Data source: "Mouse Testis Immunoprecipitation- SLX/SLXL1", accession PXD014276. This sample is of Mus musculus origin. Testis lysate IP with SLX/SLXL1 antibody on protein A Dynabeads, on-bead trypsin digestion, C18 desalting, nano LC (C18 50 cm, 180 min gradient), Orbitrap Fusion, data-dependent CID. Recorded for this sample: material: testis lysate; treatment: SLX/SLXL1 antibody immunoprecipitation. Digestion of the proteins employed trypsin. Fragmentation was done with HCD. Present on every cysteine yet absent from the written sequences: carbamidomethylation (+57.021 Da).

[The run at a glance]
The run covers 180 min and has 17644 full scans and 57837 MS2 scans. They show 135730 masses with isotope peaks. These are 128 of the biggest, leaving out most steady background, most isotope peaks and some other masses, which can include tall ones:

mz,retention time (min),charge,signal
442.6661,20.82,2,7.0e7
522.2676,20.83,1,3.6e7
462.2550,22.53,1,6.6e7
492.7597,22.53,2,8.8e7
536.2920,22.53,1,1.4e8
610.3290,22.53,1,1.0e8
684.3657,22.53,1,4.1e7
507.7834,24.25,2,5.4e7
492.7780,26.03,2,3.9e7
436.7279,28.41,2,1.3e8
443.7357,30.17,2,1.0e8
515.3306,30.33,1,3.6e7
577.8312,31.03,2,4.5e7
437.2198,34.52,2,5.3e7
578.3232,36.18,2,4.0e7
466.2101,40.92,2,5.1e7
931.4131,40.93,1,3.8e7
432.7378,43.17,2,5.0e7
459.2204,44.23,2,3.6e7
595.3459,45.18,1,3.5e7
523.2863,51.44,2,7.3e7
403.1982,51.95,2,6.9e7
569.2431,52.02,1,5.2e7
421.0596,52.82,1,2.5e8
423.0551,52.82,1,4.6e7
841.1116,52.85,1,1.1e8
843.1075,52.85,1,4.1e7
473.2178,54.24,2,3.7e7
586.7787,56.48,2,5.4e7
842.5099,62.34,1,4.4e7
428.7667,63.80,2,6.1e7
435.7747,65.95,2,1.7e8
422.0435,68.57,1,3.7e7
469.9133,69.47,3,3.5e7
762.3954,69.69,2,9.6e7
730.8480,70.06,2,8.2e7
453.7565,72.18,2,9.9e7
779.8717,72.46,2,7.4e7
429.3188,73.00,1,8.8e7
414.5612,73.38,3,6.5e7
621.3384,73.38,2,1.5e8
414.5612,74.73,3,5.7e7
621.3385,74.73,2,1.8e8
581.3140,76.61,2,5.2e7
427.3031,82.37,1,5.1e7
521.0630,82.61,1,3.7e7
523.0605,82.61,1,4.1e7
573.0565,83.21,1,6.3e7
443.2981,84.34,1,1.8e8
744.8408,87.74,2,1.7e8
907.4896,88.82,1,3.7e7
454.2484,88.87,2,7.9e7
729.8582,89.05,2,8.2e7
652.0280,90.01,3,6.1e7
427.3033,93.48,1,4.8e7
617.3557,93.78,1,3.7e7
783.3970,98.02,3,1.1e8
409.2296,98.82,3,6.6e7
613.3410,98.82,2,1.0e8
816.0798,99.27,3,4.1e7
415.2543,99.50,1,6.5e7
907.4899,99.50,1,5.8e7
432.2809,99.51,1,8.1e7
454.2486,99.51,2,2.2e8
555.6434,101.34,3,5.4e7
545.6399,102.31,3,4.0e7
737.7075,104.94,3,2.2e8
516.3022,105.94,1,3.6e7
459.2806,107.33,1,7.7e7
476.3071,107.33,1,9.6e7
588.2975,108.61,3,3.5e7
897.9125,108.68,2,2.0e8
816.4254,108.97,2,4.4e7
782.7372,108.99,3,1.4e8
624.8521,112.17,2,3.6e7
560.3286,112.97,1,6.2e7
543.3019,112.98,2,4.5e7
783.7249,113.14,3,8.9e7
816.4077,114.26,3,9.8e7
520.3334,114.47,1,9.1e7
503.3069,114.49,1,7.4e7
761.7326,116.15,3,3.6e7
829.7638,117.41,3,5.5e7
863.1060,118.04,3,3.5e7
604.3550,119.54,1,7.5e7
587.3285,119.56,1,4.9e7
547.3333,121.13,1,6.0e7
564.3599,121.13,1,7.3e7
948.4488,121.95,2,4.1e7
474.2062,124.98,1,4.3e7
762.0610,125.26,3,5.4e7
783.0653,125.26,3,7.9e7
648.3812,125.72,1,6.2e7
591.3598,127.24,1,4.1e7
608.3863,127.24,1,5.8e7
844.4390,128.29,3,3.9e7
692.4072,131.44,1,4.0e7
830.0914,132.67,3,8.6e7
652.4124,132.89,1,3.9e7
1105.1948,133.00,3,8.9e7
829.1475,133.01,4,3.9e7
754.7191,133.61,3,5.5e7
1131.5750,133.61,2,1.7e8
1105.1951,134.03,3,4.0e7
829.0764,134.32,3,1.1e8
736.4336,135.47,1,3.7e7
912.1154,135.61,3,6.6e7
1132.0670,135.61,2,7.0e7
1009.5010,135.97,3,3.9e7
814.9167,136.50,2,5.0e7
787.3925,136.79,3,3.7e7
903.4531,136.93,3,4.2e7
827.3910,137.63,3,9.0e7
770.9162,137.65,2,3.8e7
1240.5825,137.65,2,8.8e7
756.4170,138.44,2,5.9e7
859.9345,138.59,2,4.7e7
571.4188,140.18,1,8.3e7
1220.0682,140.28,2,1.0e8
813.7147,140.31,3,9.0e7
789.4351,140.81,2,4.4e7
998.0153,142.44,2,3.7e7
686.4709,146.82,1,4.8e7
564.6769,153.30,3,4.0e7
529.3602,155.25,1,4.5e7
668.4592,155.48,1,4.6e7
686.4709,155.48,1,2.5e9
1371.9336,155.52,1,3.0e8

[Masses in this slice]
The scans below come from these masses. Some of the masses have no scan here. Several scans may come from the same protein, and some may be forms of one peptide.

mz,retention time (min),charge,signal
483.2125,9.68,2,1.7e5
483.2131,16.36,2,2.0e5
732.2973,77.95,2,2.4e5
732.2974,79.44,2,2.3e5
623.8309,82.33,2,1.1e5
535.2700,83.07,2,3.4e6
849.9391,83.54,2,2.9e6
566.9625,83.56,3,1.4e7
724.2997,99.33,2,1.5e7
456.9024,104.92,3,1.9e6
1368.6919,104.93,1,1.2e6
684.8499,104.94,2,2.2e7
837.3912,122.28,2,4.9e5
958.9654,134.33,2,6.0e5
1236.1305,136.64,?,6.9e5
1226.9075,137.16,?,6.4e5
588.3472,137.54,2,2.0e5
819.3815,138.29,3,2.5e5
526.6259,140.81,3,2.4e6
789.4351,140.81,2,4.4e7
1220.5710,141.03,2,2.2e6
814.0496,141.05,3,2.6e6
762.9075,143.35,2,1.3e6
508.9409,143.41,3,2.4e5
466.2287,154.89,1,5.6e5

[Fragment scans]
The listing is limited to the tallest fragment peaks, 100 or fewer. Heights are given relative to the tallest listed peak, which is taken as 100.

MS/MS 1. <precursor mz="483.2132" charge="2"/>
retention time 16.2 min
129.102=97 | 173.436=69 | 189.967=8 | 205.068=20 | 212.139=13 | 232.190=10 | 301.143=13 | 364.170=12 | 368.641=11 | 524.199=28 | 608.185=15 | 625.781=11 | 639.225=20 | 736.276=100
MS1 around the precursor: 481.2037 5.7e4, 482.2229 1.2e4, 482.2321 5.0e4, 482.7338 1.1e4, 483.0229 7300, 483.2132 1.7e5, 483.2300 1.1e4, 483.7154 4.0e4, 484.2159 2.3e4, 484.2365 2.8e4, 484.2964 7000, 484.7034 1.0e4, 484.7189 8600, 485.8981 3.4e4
Assignments:
129.102	y1-H2O
212.139	b2-H2O
364.170	y3
368.641	y6(2+)
524.199	y4
639.225	y5
736.276	y6
Proposed peptide: TKPDCCGK
Posterior probability: 0.99

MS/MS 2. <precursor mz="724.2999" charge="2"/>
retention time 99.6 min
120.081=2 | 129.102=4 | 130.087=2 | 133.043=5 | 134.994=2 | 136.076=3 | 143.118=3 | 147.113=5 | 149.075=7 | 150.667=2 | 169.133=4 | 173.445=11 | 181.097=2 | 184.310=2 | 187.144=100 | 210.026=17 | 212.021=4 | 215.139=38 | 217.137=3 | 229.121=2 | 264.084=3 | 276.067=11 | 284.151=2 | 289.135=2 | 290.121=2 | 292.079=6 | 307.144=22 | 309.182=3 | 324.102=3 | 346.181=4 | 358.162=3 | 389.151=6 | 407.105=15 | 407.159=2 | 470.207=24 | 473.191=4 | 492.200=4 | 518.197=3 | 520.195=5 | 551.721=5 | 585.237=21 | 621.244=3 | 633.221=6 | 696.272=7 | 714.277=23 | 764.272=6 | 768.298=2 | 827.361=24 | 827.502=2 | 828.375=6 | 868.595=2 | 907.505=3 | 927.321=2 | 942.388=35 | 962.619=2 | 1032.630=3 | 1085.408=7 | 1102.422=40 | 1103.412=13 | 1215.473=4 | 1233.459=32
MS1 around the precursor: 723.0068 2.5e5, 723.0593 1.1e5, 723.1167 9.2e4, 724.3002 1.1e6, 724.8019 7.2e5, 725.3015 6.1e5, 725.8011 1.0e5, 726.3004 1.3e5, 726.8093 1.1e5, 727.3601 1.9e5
Assignments:
129.102	y1-H2O
130.087	y1-NH3
133.043	immonium C(cam)
136.076	immonium Y
147.113	y1
187.144	a2
215.139	b2
229.121	int DI
264.084	int MC-CO
276.067	int CD
289.135	y2-H2O
290.121	y2-NH3
292.079	int MC
307.144	y2
324.102	int YC
346.181	b3
358.162	int DIE
389.151	int CDI
407.105	int MCD
470.207	y3
473.191	int DIED
585.237	y4
621.244	b5
696.272	y5-H2O
714.277	y5
827.361	y6
942.388	y7
1102.422	y8
1233.459	y9
Proposed peptide: TLMCDIEDYCK
Posterior probability: 0.99

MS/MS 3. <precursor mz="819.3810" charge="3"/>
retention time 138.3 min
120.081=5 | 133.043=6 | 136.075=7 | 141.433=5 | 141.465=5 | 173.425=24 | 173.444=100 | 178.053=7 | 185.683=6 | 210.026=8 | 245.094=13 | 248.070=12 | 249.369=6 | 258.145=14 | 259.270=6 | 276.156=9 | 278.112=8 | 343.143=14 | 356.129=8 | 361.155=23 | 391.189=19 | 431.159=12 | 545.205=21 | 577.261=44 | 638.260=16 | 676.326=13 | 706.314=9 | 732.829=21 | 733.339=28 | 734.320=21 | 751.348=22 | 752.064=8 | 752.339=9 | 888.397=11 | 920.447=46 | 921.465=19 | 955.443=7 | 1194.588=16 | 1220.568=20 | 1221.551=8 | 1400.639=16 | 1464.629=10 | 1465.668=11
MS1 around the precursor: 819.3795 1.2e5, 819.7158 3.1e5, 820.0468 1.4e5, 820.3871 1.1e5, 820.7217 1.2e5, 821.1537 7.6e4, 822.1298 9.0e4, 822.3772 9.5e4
Assignments:
120.081	immonium F
133.043	a1
136.075	immonium Y
245.094	int PM(+15.99)
248.070	b2
258.145	y2-H2O
276.156	y2
278.112	int YN
343.143	b3-H2O
361.155	b3
391.189	y3
431.159	int WDE
545.205	int PM(+15.99)GEN
577.261	y4
638.260	b5
676.326	y5
732.829	y12(2+)
733.339	b6-H2O
734.320	b6-NH3
751.348	b6
920.447	y7
1220.568	y10
1464.629	y12
Proposed peptide: CSLYNLIQPM(+15.99)GENPFVWDEK
Posterior probability: 0.99

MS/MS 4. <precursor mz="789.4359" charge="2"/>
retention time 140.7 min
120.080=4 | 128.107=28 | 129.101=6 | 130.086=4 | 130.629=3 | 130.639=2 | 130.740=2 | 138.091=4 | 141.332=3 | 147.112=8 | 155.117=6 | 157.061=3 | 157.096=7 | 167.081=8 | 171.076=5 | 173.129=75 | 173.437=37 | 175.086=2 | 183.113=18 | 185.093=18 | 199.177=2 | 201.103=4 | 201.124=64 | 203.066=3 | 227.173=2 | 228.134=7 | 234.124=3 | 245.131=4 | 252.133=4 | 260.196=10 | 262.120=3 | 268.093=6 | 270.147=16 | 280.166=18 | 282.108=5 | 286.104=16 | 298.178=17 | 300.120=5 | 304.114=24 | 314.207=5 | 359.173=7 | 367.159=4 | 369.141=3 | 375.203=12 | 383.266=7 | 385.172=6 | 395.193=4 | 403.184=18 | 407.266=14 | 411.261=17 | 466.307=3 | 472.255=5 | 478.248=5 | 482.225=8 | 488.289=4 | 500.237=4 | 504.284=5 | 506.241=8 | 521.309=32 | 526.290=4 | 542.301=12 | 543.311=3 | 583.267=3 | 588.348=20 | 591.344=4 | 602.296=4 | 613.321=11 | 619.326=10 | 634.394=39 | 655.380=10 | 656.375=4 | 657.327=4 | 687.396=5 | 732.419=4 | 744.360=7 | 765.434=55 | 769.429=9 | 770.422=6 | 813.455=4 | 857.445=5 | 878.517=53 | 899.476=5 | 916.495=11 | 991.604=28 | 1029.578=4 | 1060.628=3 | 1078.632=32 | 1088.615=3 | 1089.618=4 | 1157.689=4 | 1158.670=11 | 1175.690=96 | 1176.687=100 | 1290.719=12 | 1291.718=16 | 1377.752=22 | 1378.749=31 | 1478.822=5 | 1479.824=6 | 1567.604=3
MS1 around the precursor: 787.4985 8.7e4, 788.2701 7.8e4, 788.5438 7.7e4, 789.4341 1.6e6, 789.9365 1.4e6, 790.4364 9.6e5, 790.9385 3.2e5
Assignments:
120.080	immonium F
129.101	y1-H2O
130.086	y1-NH3
147.112	y1
157.096	int PS-CO
167.081	int PS-H2O
173.129	a2
183.113	b2-H2O
185.093	int PS
201.124	b2
203.066	int SD
228.134	int LN
234.124	int NF-CO
245.131	int LM
260.196	y2
262.120	int NF
270.147	b3-H2O
280.166	int PSL-H2O
282.108	int SDP-H2O
286.104	int TSD-H2O
298.178	int PSL
300.120	int SDP
304.114	int TSD
314.207	int SLL
359.173	int MLN
375.203	int LNF
385.172	b4-H2O
403.184	b4
407.266	y3
411.261	int PSLL
482.225	b5-H2O
488.289	int LNFL
500.237	b5
504.284	y4-NH3
506.241	int MLNF
521.309	y4
542.301	int PSLLM
588.348	y10(2+)
634.394	y5
765.434	y6
878.517	y7
991.604	y8
1060.628	y9-H2O
1078.632	y9
1157.689	y10-H2O
1158.670	y10-NH3
1175.690	y10
1176.687	y10 isotope
1290.719	y11
1291.718	y11 isotope
1377.752	y12
1378.749	y12 isotope
Proposed peptide: VTSDPSLLMLNFLK
Posterior probability: 0.99

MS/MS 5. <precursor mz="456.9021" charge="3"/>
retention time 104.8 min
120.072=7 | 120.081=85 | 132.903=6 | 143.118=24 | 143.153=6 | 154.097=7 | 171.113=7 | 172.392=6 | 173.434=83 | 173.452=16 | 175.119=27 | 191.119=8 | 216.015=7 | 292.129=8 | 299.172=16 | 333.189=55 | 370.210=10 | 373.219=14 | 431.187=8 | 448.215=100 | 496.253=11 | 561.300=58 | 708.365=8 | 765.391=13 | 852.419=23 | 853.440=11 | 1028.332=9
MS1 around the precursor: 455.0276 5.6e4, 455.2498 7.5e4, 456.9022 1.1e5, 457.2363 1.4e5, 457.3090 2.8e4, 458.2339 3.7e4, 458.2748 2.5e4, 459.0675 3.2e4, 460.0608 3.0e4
Assignments:
120.081	immonium F
143.118	a2
171.113	b2
175.119	y1
292.129	int FSG
299.172	b3
333.189	y3
370.210	b4
431.187	y4-NH3
448.215	y4
561.300	y5
708.365	y6
765.391	y7
852.419	y8
Proposed peptide: AVQAFSGFIDSAR
Posterior probability: 0.99

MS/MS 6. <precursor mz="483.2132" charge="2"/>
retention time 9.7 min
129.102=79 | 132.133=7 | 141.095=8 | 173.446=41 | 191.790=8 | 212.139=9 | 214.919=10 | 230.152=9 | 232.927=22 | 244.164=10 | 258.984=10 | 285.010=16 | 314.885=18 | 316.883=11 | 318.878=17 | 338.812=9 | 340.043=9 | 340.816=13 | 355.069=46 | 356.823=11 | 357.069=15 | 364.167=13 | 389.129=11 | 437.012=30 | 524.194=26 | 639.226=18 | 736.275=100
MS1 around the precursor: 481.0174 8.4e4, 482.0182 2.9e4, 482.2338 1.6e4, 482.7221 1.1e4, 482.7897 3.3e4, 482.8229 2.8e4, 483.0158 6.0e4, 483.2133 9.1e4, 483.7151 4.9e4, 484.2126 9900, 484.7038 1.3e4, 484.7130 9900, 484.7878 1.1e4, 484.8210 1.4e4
The same precursor as scan 1, but 7 min earlier. The peaks in common include scan 1's y3, y4, y5 and y6.
Assignments:
129.102	y1-H2O
212.139	b2-H2O
230.152	b2
364.167	y3
524.194	y4
639.226	y5
736.275	y6
Proposed peptide: TKPDCCGK
Posterior probability: 0.99

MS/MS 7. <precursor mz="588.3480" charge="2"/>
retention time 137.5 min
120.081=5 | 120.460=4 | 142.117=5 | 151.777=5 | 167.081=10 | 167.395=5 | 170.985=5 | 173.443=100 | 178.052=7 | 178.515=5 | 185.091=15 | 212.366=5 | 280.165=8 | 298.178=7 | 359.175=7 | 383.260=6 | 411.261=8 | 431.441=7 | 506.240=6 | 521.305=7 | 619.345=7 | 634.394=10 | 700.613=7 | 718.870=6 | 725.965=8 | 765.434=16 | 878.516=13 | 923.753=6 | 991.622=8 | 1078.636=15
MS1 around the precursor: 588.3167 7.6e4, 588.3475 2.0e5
Against scan 4, the neutral mass is about 402.18 Da lighter. Shared peaks include scan 4's y4, y5, y6, y7 and y9.
Assignments:
120.081	immonium F
167.081	b2-H2O
185.091	b2
280.165	b3-H2O
298.178	b3
359.175	int MLN
411.261	b4
506.240	int MLNF
521.305	y4
634.394	y5
765.434	y6
878.516	y7
1078.636	y9
Proposed peptide: PSLLMLNFLK
Posterior probability: 0.99

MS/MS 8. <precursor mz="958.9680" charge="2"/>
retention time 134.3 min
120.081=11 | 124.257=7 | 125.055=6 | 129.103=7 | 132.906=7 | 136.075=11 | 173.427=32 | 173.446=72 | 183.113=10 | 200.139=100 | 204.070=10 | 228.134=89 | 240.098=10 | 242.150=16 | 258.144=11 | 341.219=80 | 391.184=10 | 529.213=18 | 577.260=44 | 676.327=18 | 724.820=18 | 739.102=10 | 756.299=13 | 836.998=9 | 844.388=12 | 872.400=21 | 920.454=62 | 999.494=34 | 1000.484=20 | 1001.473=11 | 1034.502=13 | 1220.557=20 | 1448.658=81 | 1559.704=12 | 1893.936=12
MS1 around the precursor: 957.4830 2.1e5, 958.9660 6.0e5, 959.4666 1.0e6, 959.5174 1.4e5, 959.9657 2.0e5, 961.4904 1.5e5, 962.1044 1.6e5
Relative to scan 3, the neutral mass is about 539.20 Da lighter. Shared peaks include that scan's y3, y4, y5, y7 and y10.
Assignments:
120.081	immonium F
129.103	y1-H2O
200.139	a2
228.134	b2
242.150	int IQ
258.144	y2-H2O
341.219	b3
391.184	y3
577.260	y4
676.327	y5
724.820	y12(2+)
920.454	y7
1034.502	y8
1220.557	y10
1448.658	y12
1559.704	y13-NH3
Proposed peptide: NLIQPMGENPFVWDEK
Posterior probability: 0.99

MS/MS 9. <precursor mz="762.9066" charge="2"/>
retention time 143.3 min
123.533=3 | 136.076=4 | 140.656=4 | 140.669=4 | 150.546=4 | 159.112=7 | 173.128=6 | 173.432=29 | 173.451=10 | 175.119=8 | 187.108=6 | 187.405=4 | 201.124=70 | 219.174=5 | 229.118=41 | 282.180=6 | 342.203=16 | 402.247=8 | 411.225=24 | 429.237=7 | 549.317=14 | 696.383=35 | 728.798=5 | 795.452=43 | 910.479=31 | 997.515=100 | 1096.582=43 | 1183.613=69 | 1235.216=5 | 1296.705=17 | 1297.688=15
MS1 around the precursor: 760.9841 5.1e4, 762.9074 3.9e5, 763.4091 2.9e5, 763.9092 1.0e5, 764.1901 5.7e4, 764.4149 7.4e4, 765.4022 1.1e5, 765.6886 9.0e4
Assignments:
159.112	int SV-CO
175.119	y1
187.108	int SV
201.124	a2
229.118	b2
342.203	b3
402.247	y3
411.225	b4-H2O
429.237	b4
549.317	y4
696.383	y5
795.452	y6
910.479	y7
997.515	y8
1096.582	y9
1183.613	y10
1296.705	y11
Proposed peptide: DILSVSDVFFQVR
Posterior probability: 0.99

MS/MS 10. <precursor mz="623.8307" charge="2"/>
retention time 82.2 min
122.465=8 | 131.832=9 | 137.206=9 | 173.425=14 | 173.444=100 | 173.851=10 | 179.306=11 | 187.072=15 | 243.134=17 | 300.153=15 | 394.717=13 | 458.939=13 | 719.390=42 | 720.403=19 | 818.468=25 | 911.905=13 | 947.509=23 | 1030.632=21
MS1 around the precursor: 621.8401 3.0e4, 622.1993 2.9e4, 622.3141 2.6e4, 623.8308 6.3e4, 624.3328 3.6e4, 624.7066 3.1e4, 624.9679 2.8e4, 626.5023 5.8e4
Assignments:
187.072	b2
300.153	b3
719.390	y7
818.468	y8
947.509	y9
Proposed peptide: GELEVGSTVEVK
Posterior probability: 0.90

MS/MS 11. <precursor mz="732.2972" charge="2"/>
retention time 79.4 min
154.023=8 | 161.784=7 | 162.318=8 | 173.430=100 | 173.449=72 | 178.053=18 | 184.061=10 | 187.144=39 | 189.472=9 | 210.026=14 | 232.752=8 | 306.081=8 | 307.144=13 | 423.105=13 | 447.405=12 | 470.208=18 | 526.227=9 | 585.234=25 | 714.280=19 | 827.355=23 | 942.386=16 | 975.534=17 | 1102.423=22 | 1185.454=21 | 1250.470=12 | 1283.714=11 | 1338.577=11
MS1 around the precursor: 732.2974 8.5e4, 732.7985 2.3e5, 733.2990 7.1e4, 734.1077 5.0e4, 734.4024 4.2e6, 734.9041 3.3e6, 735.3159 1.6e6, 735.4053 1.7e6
Relative to scan 2, the neutral mass is about 15.99 Da heavier. Shared peaks include that scan's y2, y3, y4, y5, y6, y7 and y8.
Assignments:
187.144	a2
307.144	y2
470.208	y3
585.234	y4
714.280	y5
827.355	y6
942.386	y7
1102.423	y8
1185.454	y9-CH4SO
Proposed peptide: TLM(+15.99)CDIEDYCK
Posterior probability: 0.99

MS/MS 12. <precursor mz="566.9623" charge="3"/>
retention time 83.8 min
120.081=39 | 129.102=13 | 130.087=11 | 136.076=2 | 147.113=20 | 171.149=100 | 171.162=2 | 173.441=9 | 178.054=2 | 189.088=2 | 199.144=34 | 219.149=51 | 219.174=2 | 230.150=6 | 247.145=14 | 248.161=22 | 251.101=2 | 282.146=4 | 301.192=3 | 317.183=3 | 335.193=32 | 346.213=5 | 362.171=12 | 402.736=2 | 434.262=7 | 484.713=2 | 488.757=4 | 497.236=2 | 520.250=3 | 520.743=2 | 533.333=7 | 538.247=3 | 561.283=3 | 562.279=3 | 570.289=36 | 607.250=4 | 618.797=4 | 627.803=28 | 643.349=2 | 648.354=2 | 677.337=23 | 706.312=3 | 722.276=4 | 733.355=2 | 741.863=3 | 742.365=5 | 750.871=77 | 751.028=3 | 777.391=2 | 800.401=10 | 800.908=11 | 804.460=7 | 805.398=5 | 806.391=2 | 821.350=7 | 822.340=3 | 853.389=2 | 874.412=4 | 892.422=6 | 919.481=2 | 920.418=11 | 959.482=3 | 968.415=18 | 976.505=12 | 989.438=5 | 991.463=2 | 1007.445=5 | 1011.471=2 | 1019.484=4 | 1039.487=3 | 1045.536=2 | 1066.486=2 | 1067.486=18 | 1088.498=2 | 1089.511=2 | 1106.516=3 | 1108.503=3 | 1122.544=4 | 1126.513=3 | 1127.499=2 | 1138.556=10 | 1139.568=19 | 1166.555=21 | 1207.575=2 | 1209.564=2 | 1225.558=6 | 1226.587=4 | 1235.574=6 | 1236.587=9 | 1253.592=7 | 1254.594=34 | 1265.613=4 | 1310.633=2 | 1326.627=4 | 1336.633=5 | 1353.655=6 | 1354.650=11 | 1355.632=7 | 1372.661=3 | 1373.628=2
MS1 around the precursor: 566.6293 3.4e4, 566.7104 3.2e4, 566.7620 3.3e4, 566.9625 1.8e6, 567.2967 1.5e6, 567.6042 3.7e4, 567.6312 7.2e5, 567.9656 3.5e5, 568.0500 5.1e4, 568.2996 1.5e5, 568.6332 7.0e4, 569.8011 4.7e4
Assignments:
120.081	immonium F
129.102	y1-H2O
130.087	y1-NH3
136.076	immonium Y
147.113	y1
171.149	a2
189.088	int ST
199.144	b2
219.149	int VF-CO
230.150	y2-H2O
247.145	int VF
248.161	y2
317.183	y3-H2O
335.193	y3
346.213	b3
362.171	int FVD
402.736	y7(2+)
434.262	y4
488.757	y9(2+)
533.333	y5
561.283	precursor-NH3(3+)
570.289	y10(2+)
618.797	y11-H2O(2+)
627.803	y11(2+)
648.354	y6
677.337	y12(2+)
741.863	y13-H2O(2+)
742.365	y13-NH3(2+)
750.871	y13(2+)
800.401	y14(2+)
800.908	y14(2+) isotope
804.460	y7
919.481	y8
959.482	y9-NH3
976.505	y9
1122.544	y10-NH3
1138.556	a10
1139.568	y10
1166.555	b10
1236.587	y11-H2O
1254.594	y11
1265.613	b11
1336.633	y12-NH3
1353.655	y12
Proposed peptide: VVFVDYGDRDVVSTK
Posterior probability: 0.99

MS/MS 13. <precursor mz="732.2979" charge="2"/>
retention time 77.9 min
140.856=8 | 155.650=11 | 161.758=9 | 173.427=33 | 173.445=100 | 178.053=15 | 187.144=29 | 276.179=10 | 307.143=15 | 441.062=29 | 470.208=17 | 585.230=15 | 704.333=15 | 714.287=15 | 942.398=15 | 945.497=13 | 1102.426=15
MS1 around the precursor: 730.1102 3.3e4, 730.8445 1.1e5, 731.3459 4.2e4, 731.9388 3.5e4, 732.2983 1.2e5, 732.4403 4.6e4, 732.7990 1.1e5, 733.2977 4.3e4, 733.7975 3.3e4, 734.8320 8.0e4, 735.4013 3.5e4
The same precursor as scan 11. Recurring here: that scan's y2, y3, y4, y5, y7 and y8.
Assignments:
187.144	a2
307.143	y2
470.208	y3
585.230	y4
714.287	y5
942.398	y7
1102.426	y8
Proposed peptide: TLM(+15.99)CDIEDYCK
Posterior probability: 0.99

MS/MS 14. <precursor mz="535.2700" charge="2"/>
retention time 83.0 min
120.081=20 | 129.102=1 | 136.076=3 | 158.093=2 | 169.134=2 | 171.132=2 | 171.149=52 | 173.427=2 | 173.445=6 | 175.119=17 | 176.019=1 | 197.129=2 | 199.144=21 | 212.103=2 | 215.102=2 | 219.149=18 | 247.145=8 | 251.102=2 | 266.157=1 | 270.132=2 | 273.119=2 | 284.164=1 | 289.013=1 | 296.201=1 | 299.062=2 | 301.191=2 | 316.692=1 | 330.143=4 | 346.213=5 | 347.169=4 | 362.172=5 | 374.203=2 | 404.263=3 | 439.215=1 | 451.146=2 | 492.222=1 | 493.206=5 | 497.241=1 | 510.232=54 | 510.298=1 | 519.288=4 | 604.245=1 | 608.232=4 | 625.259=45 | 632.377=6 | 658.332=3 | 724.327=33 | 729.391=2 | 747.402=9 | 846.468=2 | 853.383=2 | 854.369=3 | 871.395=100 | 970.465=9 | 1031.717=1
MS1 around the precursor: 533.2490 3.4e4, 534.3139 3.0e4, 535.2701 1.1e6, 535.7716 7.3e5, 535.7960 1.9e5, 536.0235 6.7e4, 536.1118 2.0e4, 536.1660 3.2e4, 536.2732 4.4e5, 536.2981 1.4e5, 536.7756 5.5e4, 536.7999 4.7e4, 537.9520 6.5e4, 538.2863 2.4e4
Against scan 12, the neutral mass is about 629.34 Da lighter. The peaks in common include scan 12's b2 and b3. Moved by the same mass: scan 12's y7 to 175.119 (y1 here), y9 to 347.169 (y3 here), y10 to 510.232 (y4 here), y11 to 625.259 (y5 here), y12 to 724.327 (y6 here).
Assignments:
120.081	immonium F
136.076	immonium Y
158.093	y1-NH3
171.149	a2
175.119	y1
199.144	b2
215.102	int VD
219.149	int VF-CO
247.145	int VF
273.119	y2-NH3
330.143	y3-NH3
346.213	b3
347.169	y3
362.172	int FVD
451.146	int DYGD
492.222	y4-H2O
493.206	y4-NH3
510.232	y4
608.232	y5-NH3
625.259	y5
724.327	y6
853.383	y7-H2O
854.369	y7-NH3
871.395	y7
970.465	y8
Proposed peptide: VVFVDYGDR
Posterior probability: 0.99

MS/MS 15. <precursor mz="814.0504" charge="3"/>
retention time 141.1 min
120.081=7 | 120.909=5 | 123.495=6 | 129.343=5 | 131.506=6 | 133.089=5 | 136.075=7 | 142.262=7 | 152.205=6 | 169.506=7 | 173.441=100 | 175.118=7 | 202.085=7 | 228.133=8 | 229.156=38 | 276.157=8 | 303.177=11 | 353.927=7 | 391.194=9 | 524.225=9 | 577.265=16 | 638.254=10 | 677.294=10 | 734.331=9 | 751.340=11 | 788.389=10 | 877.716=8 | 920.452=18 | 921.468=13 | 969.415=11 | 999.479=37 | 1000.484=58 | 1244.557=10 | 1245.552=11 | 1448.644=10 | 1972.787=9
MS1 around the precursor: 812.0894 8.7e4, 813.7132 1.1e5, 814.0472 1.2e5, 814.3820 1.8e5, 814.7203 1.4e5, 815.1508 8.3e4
Relative to scan 3, this peptide measures about 15.99 Da lighter. Recurring here: that scan's b5, b6, y2, y4 and y7. Moved by the same mass: that scan's y12 to 1448.644.
Assignments:
120.081	immonium F
136.075	immonium Y
276.157	y2
524.225	b4
577.265	y4
638.254	b5
734.331	b6-NH3
751.340	b6
920.452	y7
1448.644	y12
Proposed peptide: CSLYNLIQPMGENPFVWDEK
Posterior probability: 0.90

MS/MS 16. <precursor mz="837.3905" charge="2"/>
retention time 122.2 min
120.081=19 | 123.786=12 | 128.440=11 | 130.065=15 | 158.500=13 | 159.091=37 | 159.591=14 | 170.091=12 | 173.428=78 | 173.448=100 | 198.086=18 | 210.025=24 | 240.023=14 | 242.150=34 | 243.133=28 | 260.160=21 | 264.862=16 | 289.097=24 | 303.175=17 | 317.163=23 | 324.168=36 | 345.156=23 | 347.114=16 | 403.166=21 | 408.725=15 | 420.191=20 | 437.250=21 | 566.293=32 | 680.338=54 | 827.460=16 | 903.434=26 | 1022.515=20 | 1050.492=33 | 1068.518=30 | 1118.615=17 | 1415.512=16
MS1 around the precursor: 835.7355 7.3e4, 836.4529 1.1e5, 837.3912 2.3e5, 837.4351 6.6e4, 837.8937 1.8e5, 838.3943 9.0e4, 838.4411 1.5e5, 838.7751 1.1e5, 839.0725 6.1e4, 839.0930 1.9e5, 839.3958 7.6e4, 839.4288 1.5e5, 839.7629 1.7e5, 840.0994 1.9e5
Assignments:
120.081	immonium F
159.091	immonium W
242.150	y2-H2O
243.133	y2-NH3
260.160	y2
289.097	int CQ
324.168	b3
347.114	int WC
403.166	y3-NH3
420.191	y3
437.250	b4
566.293	b5
680.338	b6
903.434	b9-H2O
1050.492	b10-H2O
1068.518	b10
Proposed peptide: VSHIENPGSFWCQL
Posterior probability: 0.99

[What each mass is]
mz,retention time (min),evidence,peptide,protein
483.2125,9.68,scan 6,TKPDCCGK,Tdrd6
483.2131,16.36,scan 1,TKPDCCGK,Tdrd6
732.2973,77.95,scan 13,TLM(+15.99)CDIEDYCK,Tdrd6
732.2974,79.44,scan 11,TLM(+15.99)CDIEDYCK,Tdrd6
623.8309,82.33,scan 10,GELEVGSTVEVK,Tdrd6
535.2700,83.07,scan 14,VVFVDYGDR,Tdrd6
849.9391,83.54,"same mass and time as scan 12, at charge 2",VVFVDYGDRDVVSTK,Tdrd6
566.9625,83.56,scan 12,VVFVDYGDRDVVSTK,Tdrd6
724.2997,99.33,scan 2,TLMCDIEDYCK,Tdrd6
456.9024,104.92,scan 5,AVQAFSGFIDSAR,Tdrd6
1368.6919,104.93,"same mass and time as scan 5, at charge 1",AVQAFSGFIDSAR,Tdrd6
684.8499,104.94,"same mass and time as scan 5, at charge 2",AVQAFSGFIDSAR,Tdrd6
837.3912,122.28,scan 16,VSHIENPGSFWCQL,Tdrd6
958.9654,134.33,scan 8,NLIQPMGENPFVWDEK,Tdrd6
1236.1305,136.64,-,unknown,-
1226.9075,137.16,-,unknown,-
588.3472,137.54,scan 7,PSLLMLNFLK,Tdrd6
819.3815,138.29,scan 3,CSLYNLIQPM(+15.99)GENPFVWDEK,Tdrd6
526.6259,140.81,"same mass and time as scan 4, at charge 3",VTSDPSLLMLNFLK,Tdrd6
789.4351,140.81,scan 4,VTSDPSLLMLNFLK,Tdrd6
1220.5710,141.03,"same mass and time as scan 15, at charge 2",CSLYNLIQPMGENPFVWDEK,Tdrd6
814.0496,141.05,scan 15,CSLYNLIQPMGENPFVWDEK,Tdrd6
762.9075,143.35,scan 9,DILSVSDVFFQVR,Tdrd6
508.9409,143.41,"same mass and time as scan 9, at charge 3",DILSVSDVFFQVR,Tdrd6
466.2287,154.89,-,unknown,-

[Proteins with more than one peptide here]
- Scans 1, 2, 3, 4, 5, 6, 7, 8, 9, 10, 11, 12, 13, 14, 15 and 16: 12 peptides of Tudor domain-containing protein 6 (Tdrd6, P61407). These scans cover residues 747-794, 803-813, 853-880 and 886-918 of its 2134 residues.